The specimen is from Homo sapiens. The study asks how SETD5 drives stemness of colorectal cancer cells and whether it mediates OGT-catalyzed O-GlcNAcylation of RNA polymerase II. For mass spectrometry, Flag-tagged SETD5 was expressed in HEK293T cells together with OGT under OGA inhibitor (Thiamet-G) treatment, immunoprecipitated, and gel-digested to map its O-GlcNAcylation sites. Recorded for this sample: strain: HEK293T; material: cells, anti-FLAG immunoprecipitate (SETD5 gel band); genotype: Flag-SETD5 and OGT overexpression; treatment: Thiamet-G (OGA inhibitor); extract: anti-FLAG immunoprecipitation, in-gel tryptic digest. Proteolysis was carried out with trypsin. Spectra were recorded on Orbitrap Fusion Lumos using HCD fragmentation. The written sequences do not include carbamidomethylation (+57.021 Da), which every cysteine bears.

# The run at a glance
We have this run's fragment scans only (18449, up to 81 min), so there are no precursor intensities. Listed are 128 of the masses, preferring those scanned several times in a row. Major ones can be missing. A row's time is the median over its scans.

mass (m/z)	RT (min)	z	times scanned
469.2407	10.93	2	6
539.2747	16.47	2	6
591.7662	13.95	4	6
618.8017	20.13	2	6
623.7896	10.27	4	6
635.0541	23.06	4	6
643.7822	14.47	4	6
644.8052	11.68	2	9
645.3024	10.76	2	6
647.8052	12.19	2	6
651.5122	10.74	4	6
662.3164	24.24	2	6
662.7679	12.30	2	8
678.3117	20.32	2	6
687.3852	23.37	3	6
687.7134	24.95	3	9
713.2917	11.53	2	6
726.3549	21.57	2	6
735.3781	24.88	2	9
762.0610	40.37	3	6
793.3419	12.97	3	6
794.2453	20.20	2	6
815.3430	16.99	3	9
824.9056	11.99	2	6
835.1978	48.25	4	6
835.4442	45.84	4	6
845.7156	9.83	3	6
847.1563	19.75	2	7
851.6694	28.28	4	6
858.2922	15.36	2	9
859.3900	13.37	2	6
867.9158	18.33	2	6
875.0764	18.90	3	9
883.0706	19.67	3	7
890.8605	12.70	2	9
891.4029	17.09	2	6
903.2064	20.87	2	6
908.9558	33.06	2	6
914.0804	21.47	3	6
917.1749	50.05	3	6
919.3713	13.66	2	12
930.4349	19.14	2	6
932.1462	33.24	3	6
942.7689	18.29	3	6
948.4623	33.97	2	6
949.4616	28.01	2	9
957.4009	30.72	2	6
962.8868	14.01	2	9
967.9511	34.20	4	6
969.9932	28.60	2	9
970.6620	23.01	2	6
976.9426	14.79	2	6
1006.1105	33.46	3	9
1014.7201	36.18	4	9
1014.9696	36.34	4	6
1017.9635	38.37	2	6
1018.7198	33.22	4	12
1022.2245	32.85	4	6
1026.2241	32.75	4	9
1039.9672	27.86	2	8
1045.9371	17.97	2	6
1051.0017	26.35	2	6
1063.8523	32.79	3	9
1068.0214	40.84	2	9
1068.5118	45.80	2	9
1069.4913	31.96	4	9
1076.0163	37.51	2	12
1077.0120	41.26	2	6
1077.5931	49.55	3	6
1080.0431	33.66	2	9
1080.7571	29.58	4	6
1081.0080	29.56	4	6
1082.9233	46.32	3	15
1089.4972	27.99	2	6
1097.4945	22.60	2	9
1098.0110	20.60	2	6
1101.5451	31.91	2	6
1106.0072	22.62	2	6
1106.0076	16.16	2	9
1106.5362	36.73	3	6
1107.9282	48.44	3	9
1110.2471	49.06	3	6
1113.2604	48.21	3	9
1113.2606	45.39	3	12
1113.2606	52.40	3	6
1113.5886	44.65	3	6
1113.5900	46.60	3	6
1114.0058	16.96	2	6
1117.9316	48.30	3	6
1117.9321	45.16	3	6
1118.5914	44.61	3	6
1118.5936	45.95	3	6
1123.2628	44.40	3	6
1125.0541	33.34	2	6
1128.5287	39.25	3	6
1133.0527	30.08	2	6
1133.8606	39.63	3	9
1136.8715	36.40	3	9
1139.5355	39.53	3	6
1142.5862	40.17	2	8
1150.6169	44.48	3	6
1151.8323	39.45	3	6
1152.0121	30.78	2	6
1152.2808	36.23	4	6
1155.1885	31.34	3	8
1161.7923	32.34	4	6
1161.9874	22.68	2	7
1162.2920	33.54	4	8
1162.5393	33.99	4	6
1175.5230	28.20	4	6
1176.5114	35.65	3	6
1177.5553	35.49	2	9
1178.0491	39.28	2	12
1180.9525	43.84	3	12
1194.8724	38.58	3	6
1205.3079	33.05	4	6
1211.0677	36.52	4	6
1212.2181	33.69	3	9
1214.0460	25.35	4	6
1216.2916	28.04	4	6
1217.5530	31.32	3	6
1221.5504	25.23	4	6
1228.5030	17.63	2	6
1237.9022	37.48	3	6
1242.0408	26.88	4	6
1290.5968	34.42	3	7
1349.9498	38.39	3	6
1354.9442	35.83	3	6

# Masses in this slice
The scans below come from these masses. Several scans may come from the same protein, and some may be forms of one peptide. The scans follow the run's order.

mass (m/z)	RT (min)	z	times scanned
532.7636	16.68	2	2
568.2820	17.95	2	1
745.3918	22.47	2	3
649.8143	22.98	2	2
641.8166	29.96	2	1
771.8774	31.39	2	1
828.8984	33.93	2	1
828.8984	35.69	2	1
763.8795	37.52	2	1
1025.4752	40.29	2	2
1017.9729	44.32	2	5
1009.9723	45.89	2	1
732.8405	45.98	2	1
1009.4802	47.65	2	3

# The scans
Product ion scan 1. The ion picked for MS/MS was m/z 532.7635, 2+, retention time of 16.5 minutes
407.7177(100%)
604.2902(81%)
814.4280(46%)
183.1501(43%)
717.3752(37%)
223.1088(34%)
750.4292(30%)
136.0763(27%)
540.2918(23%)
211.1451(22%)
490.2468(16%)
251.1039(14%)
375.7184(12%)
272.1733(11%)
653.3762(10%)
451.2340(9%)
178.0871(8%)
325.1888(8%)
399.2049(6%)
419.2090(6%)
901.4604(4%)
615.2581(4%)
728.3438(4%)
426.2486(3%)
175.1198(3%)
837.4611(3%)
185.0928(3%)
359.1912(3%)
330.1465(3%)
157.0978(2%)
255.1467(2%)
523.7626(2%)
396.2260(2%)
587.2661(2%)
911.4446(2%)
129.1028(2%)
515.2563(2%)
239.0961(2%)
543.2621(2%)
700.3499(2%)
Proposed peptide: YSPLNAM(ox)PR, 0.99
From: Histone-lysine N-methyltransferase SETD5 (SETD5, Q9C0A6)
Fragment assignments:
m/z 136.0763: immonium Y
m/z 157.0978: internal SP-CO
m/z 175.1198: y1
m/z 183.1501: internal PL-CO
m/z 185.0928: internal SP
m/z 211.1451: internal PL
m/z 223.1088: a2
m/z 251.1039: b2
m/z 255.1467: y2-NH3
m/z 272.1733: y2
m/z 325.1888: internal PLN
m/z 330.1465: b3-H2O
m/z 359.1912: y6^2+
m/z 375.7184: y7-CH4SO^2+
m/z 396.2260: internal PLNA
m/z 399.2049: y7-NH3^2+
m/z 407.7177: y7^2+
m/z 419.2090: y3
m/z 426.2486: y4-CH4SO
m/z 451.2340: y8^2+
m/z 490.2468: y4
m/z 523.7626: prec-H2O^2+
m/z 540.2918: y5-CH4SO
m/z 543.2621: internal PLNAM(ox)
m/z 587.2661: y5-NH3
m/z 604.2902: y5
m/z 653.3762: y6-CH4SO
m/z 700.3499: y6-NH3
m/z 717.3752: y6
m/z 750.4292: y7-CH4SO
m/z 814.4280: y7
m/z 837.4611: y8-CH4SO
m/z 901.4604: y8

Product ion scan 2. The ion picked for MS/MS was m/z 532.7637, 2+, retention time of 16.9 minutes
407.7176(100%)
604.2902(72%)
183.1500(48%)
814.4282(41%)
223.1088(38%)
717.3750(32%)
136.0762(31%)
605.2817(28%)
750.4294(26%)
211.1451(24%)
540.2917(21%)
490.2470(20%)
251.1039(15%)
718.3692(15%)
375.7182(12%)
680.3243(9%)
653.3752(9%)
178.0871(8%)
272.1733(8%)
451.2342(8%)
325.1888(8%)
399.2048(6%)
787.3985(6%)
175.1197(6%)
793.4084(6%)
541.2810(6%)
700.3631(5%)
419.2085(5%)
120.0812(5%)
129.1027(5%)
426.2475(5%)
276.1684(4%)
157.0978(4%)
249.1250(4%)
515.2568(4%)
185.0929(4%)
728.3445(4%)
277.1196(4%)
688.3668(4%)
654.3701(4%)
Same precursor as scan 1 and at about the same time. Shared peaks include that scan's y2, y3, y4, y5, y6, y7, y7^2+ and y8^2+.
Proposed peptide: YSPLNAM(ox)PR, 0.99
From: Histone-lysine N-methyltransferase SETD5 (SETD5, Q9C0A6)
Fragment assignments:
m/z 136.0762: immonium Y
m/z 157.0978: internal SP-CO
m/z 175.1197: y1
m/z 183.1500: internal PL-CO
m/z 185.0929: internal SP
m/z 211.1451: internal PL
m/z 223.1088: a2
m/z 251.1039: b2
m/z 272.1733: y2
m/z 325.1888: internal PLN
m/z 375.7182: y7-CH4SO^2+
m/z 399.2048: y7-NH3^2+
m/z 407.7176: y7^2+
m/z 419.2085: y3
m/z 426.2475: y4-CH4SO
m/z 451.2342: y8^2+
m/z 490.2470: y4
m/z 540.2917: y5-CH4SO
m/z 604.2902: y5
m/z 653.3752: y6-CH4SO
m/z 717.3750: y6
m/z 750.4294: y7-CH4SO
m/z 814.4282: y7

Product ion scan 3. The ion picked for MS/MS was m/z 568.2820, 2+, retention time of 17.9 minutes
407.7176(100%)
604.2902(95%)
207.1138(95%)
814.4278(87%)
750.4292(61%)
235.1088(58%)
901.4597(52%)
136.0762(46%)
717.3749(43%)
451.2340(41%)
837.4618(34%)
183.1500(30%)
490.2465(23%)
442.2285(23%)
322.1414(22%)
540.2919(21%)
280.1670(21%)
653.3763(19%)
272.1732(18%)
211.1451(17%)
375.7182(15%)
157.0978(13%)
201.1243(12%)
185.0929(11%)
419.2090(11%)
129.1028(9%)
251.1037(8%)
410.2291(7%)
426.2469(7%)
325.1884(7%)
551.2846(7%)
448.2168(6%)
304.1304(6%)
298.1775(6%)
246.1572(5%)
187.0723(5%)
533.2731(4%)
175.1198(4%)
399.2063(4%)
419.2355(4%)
Against scan 2, the neutral mass is about 71.04 Da heavier. The peaks in common include scan 2's y2, y3, y4, y5, y6, y7, y7^2+ and y8^2+. Moved by the same mass: that scan's b2 to 322.1414 (b3 here).
Proposed peptide: AYSPLNAM(ox)PR, 0.99
From: Histone-lysine N-methyltransferase SETD5 (SETD5, Q9C0A6)
Fragment assignments:
m/z 136.0762: immonium Y
m/z 157.0978: internal SP-CO
m/z 175.1198: y1
m/z 183.1500: internal PL-CO
m/z 185.0929: internal SP
m/z 207.1138: a2
m/z 211.1451: internal PL
m/z 235.1088: b2
m/z 251.1037: internal YS
m/z 272.1732: y2
m/z 280.1670: internal SPL-H2O
m/z 298.1775: internal SPL
m/z 304.1304: b3-H2O
m/z 322.1414: b3
m/z 325.1884: internal PLN
m/z 375.7182: y7-CH4SO^2+
m/z 399.2063: y7-NH3^2+
m/z 407.7176: y7^2+
m/z 419.2090: y3
m/z 419.2355: y8-CH4SO^2+
m/z 426.2469: y4-CH4SO
m/z 442.2285: y8-H2O^2+
m/z 451.2340: y8^2+
m/z 490.2465: y4
m/z 540.2919: y5-CH4SO
m/z 604.2902: y5
m/z 653.3763: y6-CH4SO
m/z 717.3749: y6
m/z 750.4292: y7-CH4SO
m/z 814.4278: y7
m/z 837.4618: y8-CH4SO
m/z 901.4597: y8

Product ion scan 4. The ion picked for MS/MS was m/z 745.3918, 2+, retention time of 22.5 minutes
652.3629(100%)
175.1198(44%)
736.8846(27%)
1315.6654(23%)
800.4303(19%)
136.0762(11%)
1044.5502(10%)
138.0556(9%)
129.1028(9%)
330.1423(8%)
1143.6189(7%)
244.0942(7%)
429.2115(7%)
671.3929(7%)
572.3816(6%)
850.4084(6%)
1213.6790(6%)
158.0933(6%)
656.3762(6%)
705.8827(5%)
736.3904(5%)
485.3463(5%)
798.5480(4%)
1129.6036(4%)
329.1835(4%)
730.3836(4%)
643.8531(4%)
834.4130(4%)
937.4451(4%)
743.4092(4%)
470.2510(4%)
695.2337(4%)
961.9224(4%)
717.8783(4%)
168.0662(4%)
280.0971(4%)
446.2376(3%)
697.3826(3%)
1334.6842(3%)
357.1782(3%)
Proposed peptide: ADGLYR(me)GSPLVGDR, 0.90
From: Histone-lysine N-methyltransferase SETD5 (SETD5, Q9C0A6)
Fragment assignments:
m/z 136.0762: immonium Y
m/z 158.0933: y1-NH3
m/z 175.1198: y1
m/z 244.0942: b3
m/z 329.1835: a4
m/z 330.1423: y3-NH3
m/z 357.1782: b4
m/z 429.2115: y4-NH3
m/z 446.2376: y4
m/z 643.8531: y12-NH3^2+
m/z 652.3629: y12^2+
m/z 656.3762: y6
m/z 736.3904: prec-H2O^2+
m/z 736.8846: prec-NH3^2+
m/z 743.4092: y7
m/z 800.4303: y8
m/z 834.4130: b8
m/z 1044.5502: b10
m/z 1143.6189: b11
m/z 1315.6654: b13

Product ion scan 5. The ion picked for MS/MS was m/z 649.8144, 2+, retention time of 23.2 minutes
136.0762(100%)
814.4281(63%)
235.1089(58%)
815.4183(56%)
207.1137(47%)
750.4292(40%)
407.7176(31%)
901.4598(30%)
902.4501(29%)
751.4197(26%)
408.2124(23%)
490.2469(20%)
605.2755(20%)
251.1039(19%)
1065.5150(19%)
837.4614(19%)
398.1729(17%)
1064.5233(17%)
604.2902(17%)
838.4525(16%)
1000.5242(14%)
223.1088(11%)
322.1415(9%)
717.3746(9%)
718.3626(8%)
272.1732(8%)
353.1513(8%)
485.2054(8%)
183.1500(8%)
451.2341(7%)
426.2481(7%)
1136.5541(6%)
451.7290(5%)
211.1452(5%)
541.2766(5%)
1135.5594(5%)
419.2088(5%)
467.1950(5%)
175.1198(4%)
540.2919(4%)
Compared with scan 3, the neutral mass is about 163.06 Da heavier. Shared peaks include that scan's y3, y4, y5, y6, y7, y7^2+, y8 and y8^2+. Shifted by that mass: that scan's b2 to 398.1729 (b3 here), b3 to 485.2054 (b4 here).
Proposed peptide: YAYSPLNAM(ox)PR, 0.99
From: Histone-lysine N-methyltransferase SETD5 (SETD5, Q9C0A6)
Fragment assignments:
m/z 136.0762: immonium Y
m/z 175.1198: y1
m/z 183.1500: internal PL-CO
m/z 207.1137: a2
m/z 211.1452: internal PL
m/z 223.1088: internal YS-CO
m/z 235.1089: b2
m/z 251.1039: internal YS
m/z 272.1732: y2
m/z 322.1415: internal AYS
m/z 398.1729: b3
m/z 407.7176: y7^2+
m/z 419.2088: y3
m/z 426.2481: y4-CH4SO
m/z 451.2341: y8^2+
m/z 467.1950: b4-H2O
m/z 485.2054: b4
m/z 490.2469: y4
m/z 540.2919: y5-CH4SO
m/z 604.2902: y5
m/z 717.3746: y6
m/z 750.4292: y7-CH4SO
m/z 814.4281: y7
m/z 837.4614: y8-CH4SO
m/z 901.4598: y8
m/z 1000.5242: y9-CH4SO
m/z 1064.5233: y9
m/z 1135.5594: y10
m/z 1136.5541: y10 isotope

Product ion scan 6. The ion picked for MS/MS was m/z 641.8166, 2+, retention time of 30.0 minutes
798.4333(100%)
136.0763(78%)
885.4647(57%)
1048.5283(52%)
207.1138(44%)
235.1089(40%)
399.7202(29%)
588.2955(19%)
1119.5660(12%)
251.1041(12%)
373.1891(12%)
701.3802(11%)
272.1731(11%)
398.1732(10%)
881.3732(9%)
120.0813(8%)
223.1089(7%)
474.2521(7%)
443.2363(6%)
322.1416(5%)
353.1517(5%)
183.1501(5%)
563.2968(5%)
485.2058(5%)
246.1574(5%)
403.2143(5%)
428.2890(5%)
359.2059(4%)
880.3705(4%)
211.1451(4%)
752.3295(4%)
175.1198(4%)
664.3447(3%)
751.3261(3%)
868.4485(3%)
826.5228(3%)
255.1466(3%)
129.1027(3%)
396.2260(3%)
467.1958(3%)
Relative to scan 5, this peptide measures about 16.00 Da lighter. Recurring here: scan 5's b2, b3, b4, y1 and y2. Moved by the same mass: scan 5's y3 to 403.2143, y4 to 474.2521, y5 to 588.2955, y6 to 701.3802, y7 to 798.4333.
Proposed peptide: YAYSPLNAMPR, 0.99
From: Histone-lysine N-methyltransferase SETD5 (SETD5, Q9C0A6)
Fragment assignments:
m/z 136.0763: immonium Y
m/z 175.1198: y1
m/z 183.1501: internal PL-CO
m/z 207.1138: a2
m/z 211.1451: internal PL
m/z 223.1089: internal YS-CO
m/z 235.1089: b2
m/z 251.1041: internal YS
m/z 255.1466: y2-NH3
m/z 272.1731: y2
m/z 322.1416: internal AYS
m/z 396.2260: internal PLNA
m/z 398.1732: b3
m/z 399.7202: y7^2+
m/z 403.2143: y3
m/z 443.2363: y8^2+
m/z 467.1958: b4-H2O
m/z 474.2521: y4
m/z 485.2058: b4
m/z 588.2955: y5
m/z 701.3802: y6
m/z 798.4333: y7
m/z 885.4647: y8
m/z 1048.5283: y9
m/z 1119.5660: y10

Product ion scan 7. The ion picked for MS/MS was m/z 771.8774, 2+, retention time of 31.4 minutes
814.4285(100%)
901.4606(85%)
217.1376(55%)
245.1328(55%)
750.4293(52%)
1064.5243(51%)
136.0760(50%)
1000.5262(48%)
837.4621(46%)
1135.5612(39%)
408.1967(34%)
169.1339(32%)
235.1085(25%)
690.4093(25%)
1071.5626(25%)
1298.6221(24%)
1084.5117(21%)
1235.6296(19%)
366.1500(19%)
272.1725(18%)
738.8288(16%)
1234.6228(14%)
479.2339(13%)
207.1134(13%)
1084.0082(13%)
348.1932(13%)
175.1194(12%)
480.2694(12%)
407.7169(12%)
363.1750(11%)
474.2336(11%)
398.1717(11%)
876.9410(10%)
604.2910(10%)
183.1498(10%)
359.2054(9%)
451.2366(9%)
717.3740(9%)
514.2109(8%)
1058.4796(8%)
Compared with scan 5, the neutral mass is about 244.13 Da heavier. Shared peaks include that scan's y5, y6, y7, y7^2+, y8, y8^2+, y9 and y10. Moved by the same mass: that scan's b2 to 479.2339 (b4 here).
Proposed peptide: LMYAYSPLNAM(ox)PR, 0.99
From: Histone-lysine N-methyltransferase SETD5 (SETD5, Q9C0A6)
Fragment assignments:
m/z 136.0760: immonium Y
m/z 175.1194: y1
m/z 207.1134: internal YA-CO
m/z 217.1376: a2
m/z 235.1085: internal YA
m/z 245.1328: b2
m/z 272.1725: y2
m/z 366.1500: internal MYA
m/z 398.1717: internal YAY
m/z 407.7169: y7^2+
m/z 408.1967: b3
m/z 451.2366: y8^2+
m/z 479.2339: b4
m/z 604.2910: y5
m/z 717.3740: y6
m/z 750.4293: y7-CH4SO
m/z 814.4285: y7
m/z 837.4621: y8-CH4SO
m/z 901.4606: y8
m/z 1000.5262: y9-CH4SO
m/z 1064.5243: y9
m/z 1071.5626: y10-CH4SO
m/z 1135.5612: y10
m/z 1234.6228: y11-CH4SO
m/z 1235.6296: y11-CH4SO isotope
m/z 1298.6221: y11

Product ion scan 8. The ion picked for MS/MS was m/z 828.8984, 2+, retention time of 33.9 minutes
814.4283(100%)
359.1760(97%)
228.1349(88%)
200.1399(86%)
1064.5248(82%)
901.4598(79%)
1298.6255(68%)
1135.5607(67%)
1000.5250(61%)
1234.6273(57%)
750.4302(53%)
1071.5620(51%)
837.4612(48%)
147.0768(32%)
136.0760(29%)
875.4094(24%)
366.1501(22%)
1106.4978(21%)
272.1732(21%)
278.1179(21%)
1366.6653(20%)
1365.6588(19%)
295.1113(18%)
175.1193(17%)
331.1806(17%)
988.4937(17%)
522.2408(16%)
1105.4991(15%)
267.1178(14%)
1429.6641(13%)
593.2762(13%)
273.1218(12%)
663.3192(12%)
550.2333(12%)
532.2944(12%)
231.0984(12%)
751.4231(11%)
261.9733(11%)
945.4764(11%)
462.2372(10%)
Relative to scan 7, the neutral mass is about 114.04 Da heavier. Shared peaks include scan 7's y1, y2, y7, y8, y9, y10 and y11. Shifted by that mass: scan 7's b2 to 359.1760 (b3 here), b3 to 522.2408 (b4 here), b4 to 593.2762 (b5 here).
Proposed peptide: NLMYAYSPLNAM(ox)PR, 0.95
From: Histone-lysine N-methyltransferase SETD5 (SETD5, Q9C0A6)
Fragment assignments:
m/z 136.0760: immonium Y
m/z 175.1193: y1
m/z 200.1399: a2
m/z 228.1349: b2
m/z 267.1178: internal MY-CO
m/z 272.1732: y2
m/z 295.1113: internal MY
m/z 331.1806: a3
m/z 359.1760: b3
m/z 366.1501: internal MYA
m/z 522.2408: b4
m/z 593.2762: b5
m/z 750.4302: y7-CH4SO
m/z 814.4283: y7
m/z 837.4612: y8-CH4SO
m/z 901.4598: y8
m/z 1000.5250: y9-CH4SO
m/z 1064.5248: y9
m/z 1071.5620: y10-CH4SO
m/z 1135.5607: y10
m/z 1234.6273: y11-CH4SO
m/z 1298.6255: y11
m/z 1365.6588: y12-CH4SO
m/z 1366.6653: y12-CH4SO isotope
m/z 1429.6641: y12

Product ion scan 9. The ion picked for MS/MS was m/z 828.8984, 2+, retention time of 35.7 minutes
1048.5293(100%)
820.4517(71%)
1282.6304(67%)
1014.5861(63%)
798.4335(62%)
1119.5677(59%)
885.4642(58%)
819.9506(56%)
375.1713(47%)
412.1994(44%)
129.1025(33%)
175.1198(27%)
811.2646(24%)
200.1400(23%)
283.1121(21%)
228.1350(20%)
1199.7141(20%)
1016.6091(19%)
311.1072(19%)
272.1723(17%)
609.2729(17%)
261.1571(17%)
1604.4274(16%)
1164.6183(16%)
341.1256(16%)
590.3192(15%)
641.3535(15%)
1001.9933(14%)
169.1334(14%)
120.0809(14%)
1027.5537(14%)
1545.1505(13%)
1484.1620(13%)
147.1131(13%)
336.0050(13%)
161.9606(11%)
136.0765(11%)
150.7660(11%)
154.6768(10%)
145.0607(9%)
Same precursor as scan 8, but 2 min later. A modification may sit on another residue here, which would move the fragments between the two sites. The peaks in common include that scan's b2, y1 and y2.
Proposed peptide: NLM(ox)YAYSPLNAMPR, 0.99
From: Histone-lysine N-methyltransferase SETD5 (SETD5, Q9C0A6)
Fragment assignments:
m/z 136.0765: immonium Y
m/z 175.1198: y1
m/z 200.1400: a2
m/z 228.1350: b2
m/z 272.1723: y2
m/z 283.1121: internal M(ox)Y-CO
m/z 311.1072: internal M(ox)Y
m/z 375.1713: b3
m/z 609.2729: b5
m/z 798.4335: y7
m/z 885.4642: y8
m/z 1048.5293: y9
m/z 1119.5677: y10
m/z 1282.6304: y11

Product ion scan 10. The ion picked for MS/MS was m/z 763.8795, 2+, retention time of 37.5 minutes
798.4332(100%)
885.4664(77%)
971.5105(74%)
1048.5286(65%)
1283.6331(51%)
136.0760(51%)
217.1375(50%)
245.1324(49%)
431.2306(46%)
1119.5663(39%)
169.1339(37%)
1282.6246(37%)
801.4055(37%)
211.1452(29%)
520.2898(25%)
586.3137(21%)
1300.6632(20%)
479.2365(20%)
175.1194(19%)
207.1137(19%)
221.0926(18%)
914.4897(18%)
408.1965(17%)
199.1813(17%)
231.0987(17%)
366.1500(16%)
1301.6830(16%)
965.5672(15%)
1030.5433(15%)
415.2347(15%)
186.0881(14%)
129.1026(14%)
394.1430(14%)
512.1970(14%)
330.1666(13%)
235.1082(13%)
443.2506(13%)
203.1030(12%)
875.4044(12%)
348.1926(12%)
Compared with scan 7, this peptide measures about 16.00 Da lighter. The peaks in common include that scan's b2, b3, b4 and y1. Moved by the same mass: that scan's y7 to 798.4332, y8 to 885.4664, y9 to 1048.5286, y10 to 1119.5663, y11 to 1282.6246.
Proposed peptide: LMYAYSPLNAMPR, 0.99
From: Histone-lysine N-methyltransferase SETD5 (SETD5, Q9C0A6)
Fragment assignments:
m/z 136.0760: immonium Y
m/z 175.1194: y1
m/z 186.0881: internal NA
m/z 207.1137: internal YA-CO
m/z 211.1452: internal PL
m/z 217.1375: a2
m/z 235.1082: internal YA
m/z 245.1324: b2
m/z 366.1500: internal MYA
m/z 408.1965: b3
m/z 479.2365: b4
m/z 798.4332: y7
m/z 885.4664: y8
m/z 1048.5286: y9
m/z 1119.5663: y10
m/z 1282.6246: y11
m/z 1283.6331: y11 isotope

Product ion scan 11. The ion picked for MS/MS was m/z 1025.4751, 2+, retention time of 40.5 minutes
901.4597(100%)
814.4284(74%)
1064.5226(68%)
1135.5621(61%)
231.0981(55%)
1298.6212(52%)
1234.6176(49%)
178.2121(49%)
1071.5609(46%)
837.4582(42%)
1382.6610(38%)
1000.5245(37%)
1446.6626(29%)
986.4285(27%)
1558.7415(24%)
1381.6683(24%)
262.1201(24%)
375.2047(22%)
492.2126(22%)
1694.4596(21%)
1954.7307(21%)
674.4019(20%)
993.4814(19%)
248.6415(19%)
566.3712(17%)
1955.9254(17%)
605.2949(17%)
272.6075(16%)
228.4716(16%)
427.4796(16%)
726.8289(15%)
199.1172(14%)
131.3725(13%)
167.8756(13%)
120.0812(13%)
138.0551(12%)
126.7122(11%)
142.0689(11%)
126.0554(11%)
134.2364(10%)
Against scan 8, this peptide measures about 393.15 Da heavier. The peaks in common include that scan's y7, y8, y9, y10 and y11. Shifted by that mass: that scan's b5 to 986.4285 (b8 here).
Proposed peptide: TEFNLM(ox)YAYSPLNAM(ox)PR, 0.99
From: Histone-lysine N-methyltransferase SETD5 (SETD5, Q9C0A6)
Fragment assignments:
m/z 120.0812: immonium F
m/z 231.0981: b2
m/z 262.1201: internal FN
m/z 375.2047: internal FNL
m/z 492.2126: b4
m/z 605.2949: b5
m/z 814.4284: y7
m/z 837.4582: y8-CH4SO
m/z 901.4597: y8
m/z 986.4285: b8
m/z 993.4814: prec-CH4SO^2+
m/z 1000.5245: y9-CH4SO
m/z 1064.5226: y9
m/z 1071.5609: y10-CH4SO
m/z 1135.5621: y10
m/z 1234.6176: y11-CH4SO
m/z 1298.6212: y11
m/z 1381.6683: y12-CH4SO
m/z 1382.6610: b12-CH4SO
m/z 1446.6626: b12
m/z 1558.7415: y13

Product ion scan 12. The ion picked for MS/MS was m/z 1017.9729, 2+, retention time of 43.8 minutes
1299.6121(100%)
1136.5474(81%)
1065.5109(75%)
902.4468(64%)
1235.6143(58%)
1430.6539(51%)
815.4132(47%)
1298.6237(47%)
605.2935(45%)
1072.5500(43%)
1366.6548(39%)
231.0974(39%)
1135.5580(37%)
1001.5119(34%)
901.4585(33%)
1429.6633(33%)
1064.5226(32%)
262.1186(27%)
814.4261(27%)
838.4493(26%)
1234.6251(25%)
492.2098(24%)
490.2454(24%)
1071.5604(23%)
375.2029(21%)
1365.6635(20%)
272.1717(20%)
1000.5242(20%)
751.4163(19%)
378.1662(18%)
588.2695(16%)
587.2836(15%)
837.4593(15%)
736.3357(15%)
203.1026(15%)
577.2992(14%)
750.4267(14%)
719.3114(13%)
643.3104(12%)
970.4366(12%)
Relative to scan 11, this peptide measures about 15.00 Da lighter. Shared peaks include scan 11's b2, b4 and b5.
Proposed peptide: TEFNLMYAYSPLN(deam)AM(ox)PR, 0.95
From: Histone-lysine N-methyltransferase SETD5 (SETD5, Q9C0A6)
Fragment assignments:
m/z 203.1026: a2
m/z 231.0974: b2
m/z 262.1186: internal FN
m/z 272.1717: y2
m/z 375.2029: internal FNL
m/z 378.1662: b3
m/z 490.2454: y4
m/z 492.2098: b4
m/z 577.2992: a5
m/z 587.2836: b5-H2O
m/z 588.2695: b5-NH3
m/z 605.2935: b5
m/z 719.3114: b6-NH3
m/z 736.3357: b6
m/z 751.4163: y7-CH4SO
m/z 815.4132: y7
m/z 838.4493: y8-CH4SO
m/z 902.4468: y8
m/z 970.4366: b8
m/z 1001.5119: y9-CH4SO
m/z 1065.5109: y9
m/z 1072.5500: y10-CH4SO
m/z 1136.5474: y10
m/z 1235.6143: y11-CH4SO
m/z 1299.6121: y11
m/z 1366.6548: y12-CH4SO
m/z 1430.6539: b12

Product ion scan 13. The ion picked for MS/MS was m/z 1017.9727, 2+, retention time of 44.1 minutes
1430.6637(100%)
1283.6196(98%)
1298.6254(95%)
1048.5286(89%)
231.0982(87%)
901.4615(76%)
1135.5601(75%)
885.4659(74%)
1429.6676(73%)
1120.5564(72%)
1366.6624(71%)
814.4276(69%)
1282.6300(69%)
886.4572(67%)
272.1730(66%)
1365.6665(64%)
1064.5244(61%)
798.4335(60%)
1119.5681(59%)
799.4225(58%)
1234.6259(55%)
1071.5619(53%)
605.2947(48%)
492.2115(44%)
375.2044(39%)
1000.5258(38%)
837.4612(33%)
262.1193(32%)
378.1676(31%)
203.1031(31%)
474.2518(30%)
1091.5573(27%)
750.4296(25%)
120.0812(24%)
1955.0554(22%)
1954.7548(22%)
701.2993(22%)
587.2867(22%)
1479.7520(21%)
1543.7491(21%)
Proposed peptide: TEFNLM(ox)YAYSPLNAMPR as its M+1 isotope, 0.65; else something unlisted, 0.35
From: Histone-lysine N-methyltransferase SETD5 (SETD5, Q9C0A6), if the peptide is right
Fragment assignments:
m/z 120.0812: immonium F
m/z 203.1031: a2
m/z 231.0982: b2
m/z 272.1730: y2
m/z 375.2044: internal FNL
m/z 378.1676: b3
m/z 474.2518: y4
m/z 492.2115: b4
m/z 587.2867: b5-H2O
m/z 605.2947: b5
m/z 798.4335: y7
m/z 885.4659: y8
m/z 1048.5286: y9
m/z 1119.5681: y10
m/z 1282.6300: y11
m/z 1365.6665: y12-CH4SO
m/z 1366.6624: y12-CH4SO isotope
m/z 1429.6676: y12
m/z 1430.6637: y12 isotope

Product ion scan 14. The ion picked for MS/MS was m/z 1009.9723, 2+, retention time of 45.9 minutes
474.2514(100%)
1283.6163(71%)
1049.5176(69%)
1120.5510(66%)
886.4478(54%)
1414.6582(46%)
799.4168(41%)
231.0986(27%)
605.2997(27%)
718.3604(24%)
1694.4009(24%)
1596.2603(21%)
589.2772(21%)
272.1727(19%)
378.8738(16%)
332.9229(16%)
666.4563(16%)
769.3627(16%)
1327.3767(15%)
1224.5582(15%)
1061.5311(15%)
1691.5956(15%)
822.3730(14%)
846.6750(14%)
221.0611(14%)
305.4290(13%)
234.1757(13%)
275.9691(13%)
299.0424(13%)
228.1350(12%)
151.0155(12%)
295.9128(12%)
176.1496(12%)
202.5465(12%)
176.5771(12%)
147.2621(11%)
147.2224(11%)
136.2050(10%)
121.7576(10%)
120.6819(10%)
Relative to scan 12, the neutral mass is about 16.00 Da lighter. The peaks in common include scan 12's b2, b5 and y2. Moved by the same mass: that scan's y4 to 474.2514, y7 to 799.4168, y8 to 886.4478, y9 to 1049.5176, y10 to 1120.5510.
Proposed peptide: TEFNLMYAYSPLN(deam)AMPR, 0.99
From: Histone-lysine N-methyltransferase SETD5 (SETD5, Q9C0A6)
Fragment assignments:
m/z 228.1350: internal NL
m/z 231.0986: b2
m/z 272.1727: y2
m/z 474.2514: y4
m/z 589.2772: y5
m/z 605.2997: b5
m/z 799.4168: y7
m/z 886.4478: y8
m/z 1049.5176: y9
m/z 1120.5510: y10
m/z 1283.6163: y11
m/z 1414.6582: y12

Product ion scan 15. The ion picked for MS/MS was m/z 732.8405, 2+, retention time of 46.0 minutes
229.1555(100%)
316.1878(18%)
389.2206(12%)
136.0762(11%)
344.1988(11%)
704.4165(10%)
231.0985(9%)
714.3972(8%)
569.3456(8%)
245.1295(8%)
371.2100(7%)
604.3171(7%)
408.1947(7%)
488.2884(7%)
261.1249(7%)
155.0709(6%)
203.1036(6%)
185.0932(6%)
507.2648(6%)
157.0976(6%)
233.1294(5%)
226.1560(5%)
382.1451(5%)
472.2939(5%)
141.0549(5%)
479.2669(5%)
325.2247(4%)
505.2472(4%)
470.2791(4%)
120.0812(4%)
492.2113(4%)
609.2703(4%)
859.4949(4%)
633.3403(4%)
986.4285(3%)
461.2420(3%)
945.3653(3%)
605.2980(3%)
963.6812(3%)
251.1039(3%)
Against scan 11, this peptide measures about 585.27 Da lighter. Shared peaks include that scan's b2, b4, b5 and b8. Moved by the same mass: scan 11's y7 to 229.1555 (y2 here), y8 to 316.1878 (y3 here).
Proposed peptide: TEFNLM(ox)YAYSPL, 0.99
From: Histone-lysine N-methyltransferase SETD5 (SETD5, Q9C0A6)
Fragment assignments:
m/z 120.0812: immonium F
m/z 136.0762: immonium Y
m/z 157.0976: internal SP-CO
m/z 185.0932: internal SP
m/z 203.1036: a2
m/z 229.1555: y2
m/z 231.0985: b2
m/z 251.1039: internal YS
m/z 316.1878: y3
m/z 382.1451: internal M(ox)YA
m/z 461.2420: y4-H2O
m/z 492.2113: b4
m/z 605.2980: b5
m/z 986.4285: b8

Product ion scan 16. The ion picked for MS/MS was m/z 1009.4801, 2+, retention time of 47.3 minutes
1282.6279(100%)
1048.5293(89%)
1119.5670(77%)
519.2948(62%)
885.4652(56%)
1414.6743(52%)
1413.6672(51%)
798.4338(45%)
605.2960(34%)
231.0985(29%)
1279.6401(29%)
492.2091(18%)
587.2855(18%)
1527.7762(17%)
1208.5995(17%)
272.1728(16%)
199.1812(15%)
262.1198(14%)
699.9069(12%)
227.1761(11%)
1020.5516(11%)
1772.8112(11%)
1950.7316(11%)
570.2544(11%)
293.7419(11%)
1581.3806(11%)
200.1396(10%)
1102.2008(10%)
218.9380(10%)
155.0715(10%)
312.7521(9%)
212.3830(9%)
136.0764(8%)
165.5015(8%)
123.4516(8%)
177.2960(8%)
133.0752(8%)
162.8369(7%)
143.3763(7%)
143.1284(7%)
Against scan 14, the neutral mass is about 0.98 Da lighter. Shared peaks include scan 14's b2, b5 and y2. Moved by the same mass: scan 14's y7 to 798.4338, y8 to 885.4652, y9 to 1048.5293, y10 to 1119.5670, y11 to 1282.6279.
Proposed peptide: TEFNLMYAYSPLNAMPR, 0.99
From: Histone-lysine N-methyltransferase SETD5 (SETD5, Q9C0A6)
Fragment assignments:
m/z 136.0764: immonium Y
m/z 231.0985: b2
m/z 262.1198: internal FN
m/z 272.1728: y2
m/z 492.2091: b4
m/z 587.2855: b5-H2O
m/z 605.2960: b5
m/z 798.4338: y7
m/z 885.4652: y8
m/z 1048.5293: y9
m/z 1119.5670: y10
m/z 1282.6279: y11
m/z 1413.6672: y12
m/z 1414.6743: y12 isotope

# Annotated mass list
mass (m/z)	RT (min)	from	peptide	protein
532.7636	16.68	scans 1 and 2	YSPLNAM(ox)PR	SETD5
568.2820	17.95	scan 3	AYSPLNAM(ox)PR	SETD5
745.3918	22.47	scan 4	ADGLYR(me)GSPLVGDR	SETD5
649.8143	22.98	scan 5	YAYSPLNAM(ox)PR	SETD5
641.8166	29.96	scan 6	YAYSPLNAMPR	SETD5
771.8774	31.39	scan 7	LMYAYSPLNAM(ox)PR	SETD5
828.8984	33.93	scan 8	NLMYAYSPLNAM(ox)PR	SETD5
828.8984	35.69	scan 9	NLM(ox)YAYSPLNAMPR	SETD5
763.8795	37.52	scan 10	LMYAYSPLNAMPR	SETD5
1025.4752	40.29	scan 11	TEFNLM(ox)YAYSPLNAM(ox)PR	SETD5
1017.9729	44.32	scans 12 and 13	TEFNLMYAYSPLN(deam)AM(ox)PR	SETD5
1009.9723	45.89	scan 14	TEFNLMYAYSPLN(deam)AMPR	SETD5
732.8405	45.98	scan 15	TEFNLM(ox)YAYSPL	SETD5
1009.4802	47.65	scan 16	TEFNLMYAYSPLNAMPR	SETD5

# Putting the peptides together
- Scans 1, 2, 3, 4, 5, 6, 7, 8, 9, 10, 11, 12, 14, 15 and 16: 8 peptides of Histone-lysine N-methyltransferase SETD5 (SETD5, Q9C0A6). These scans cover residues 979-1009 of its 1442 residues. Scan 13 may belong here too.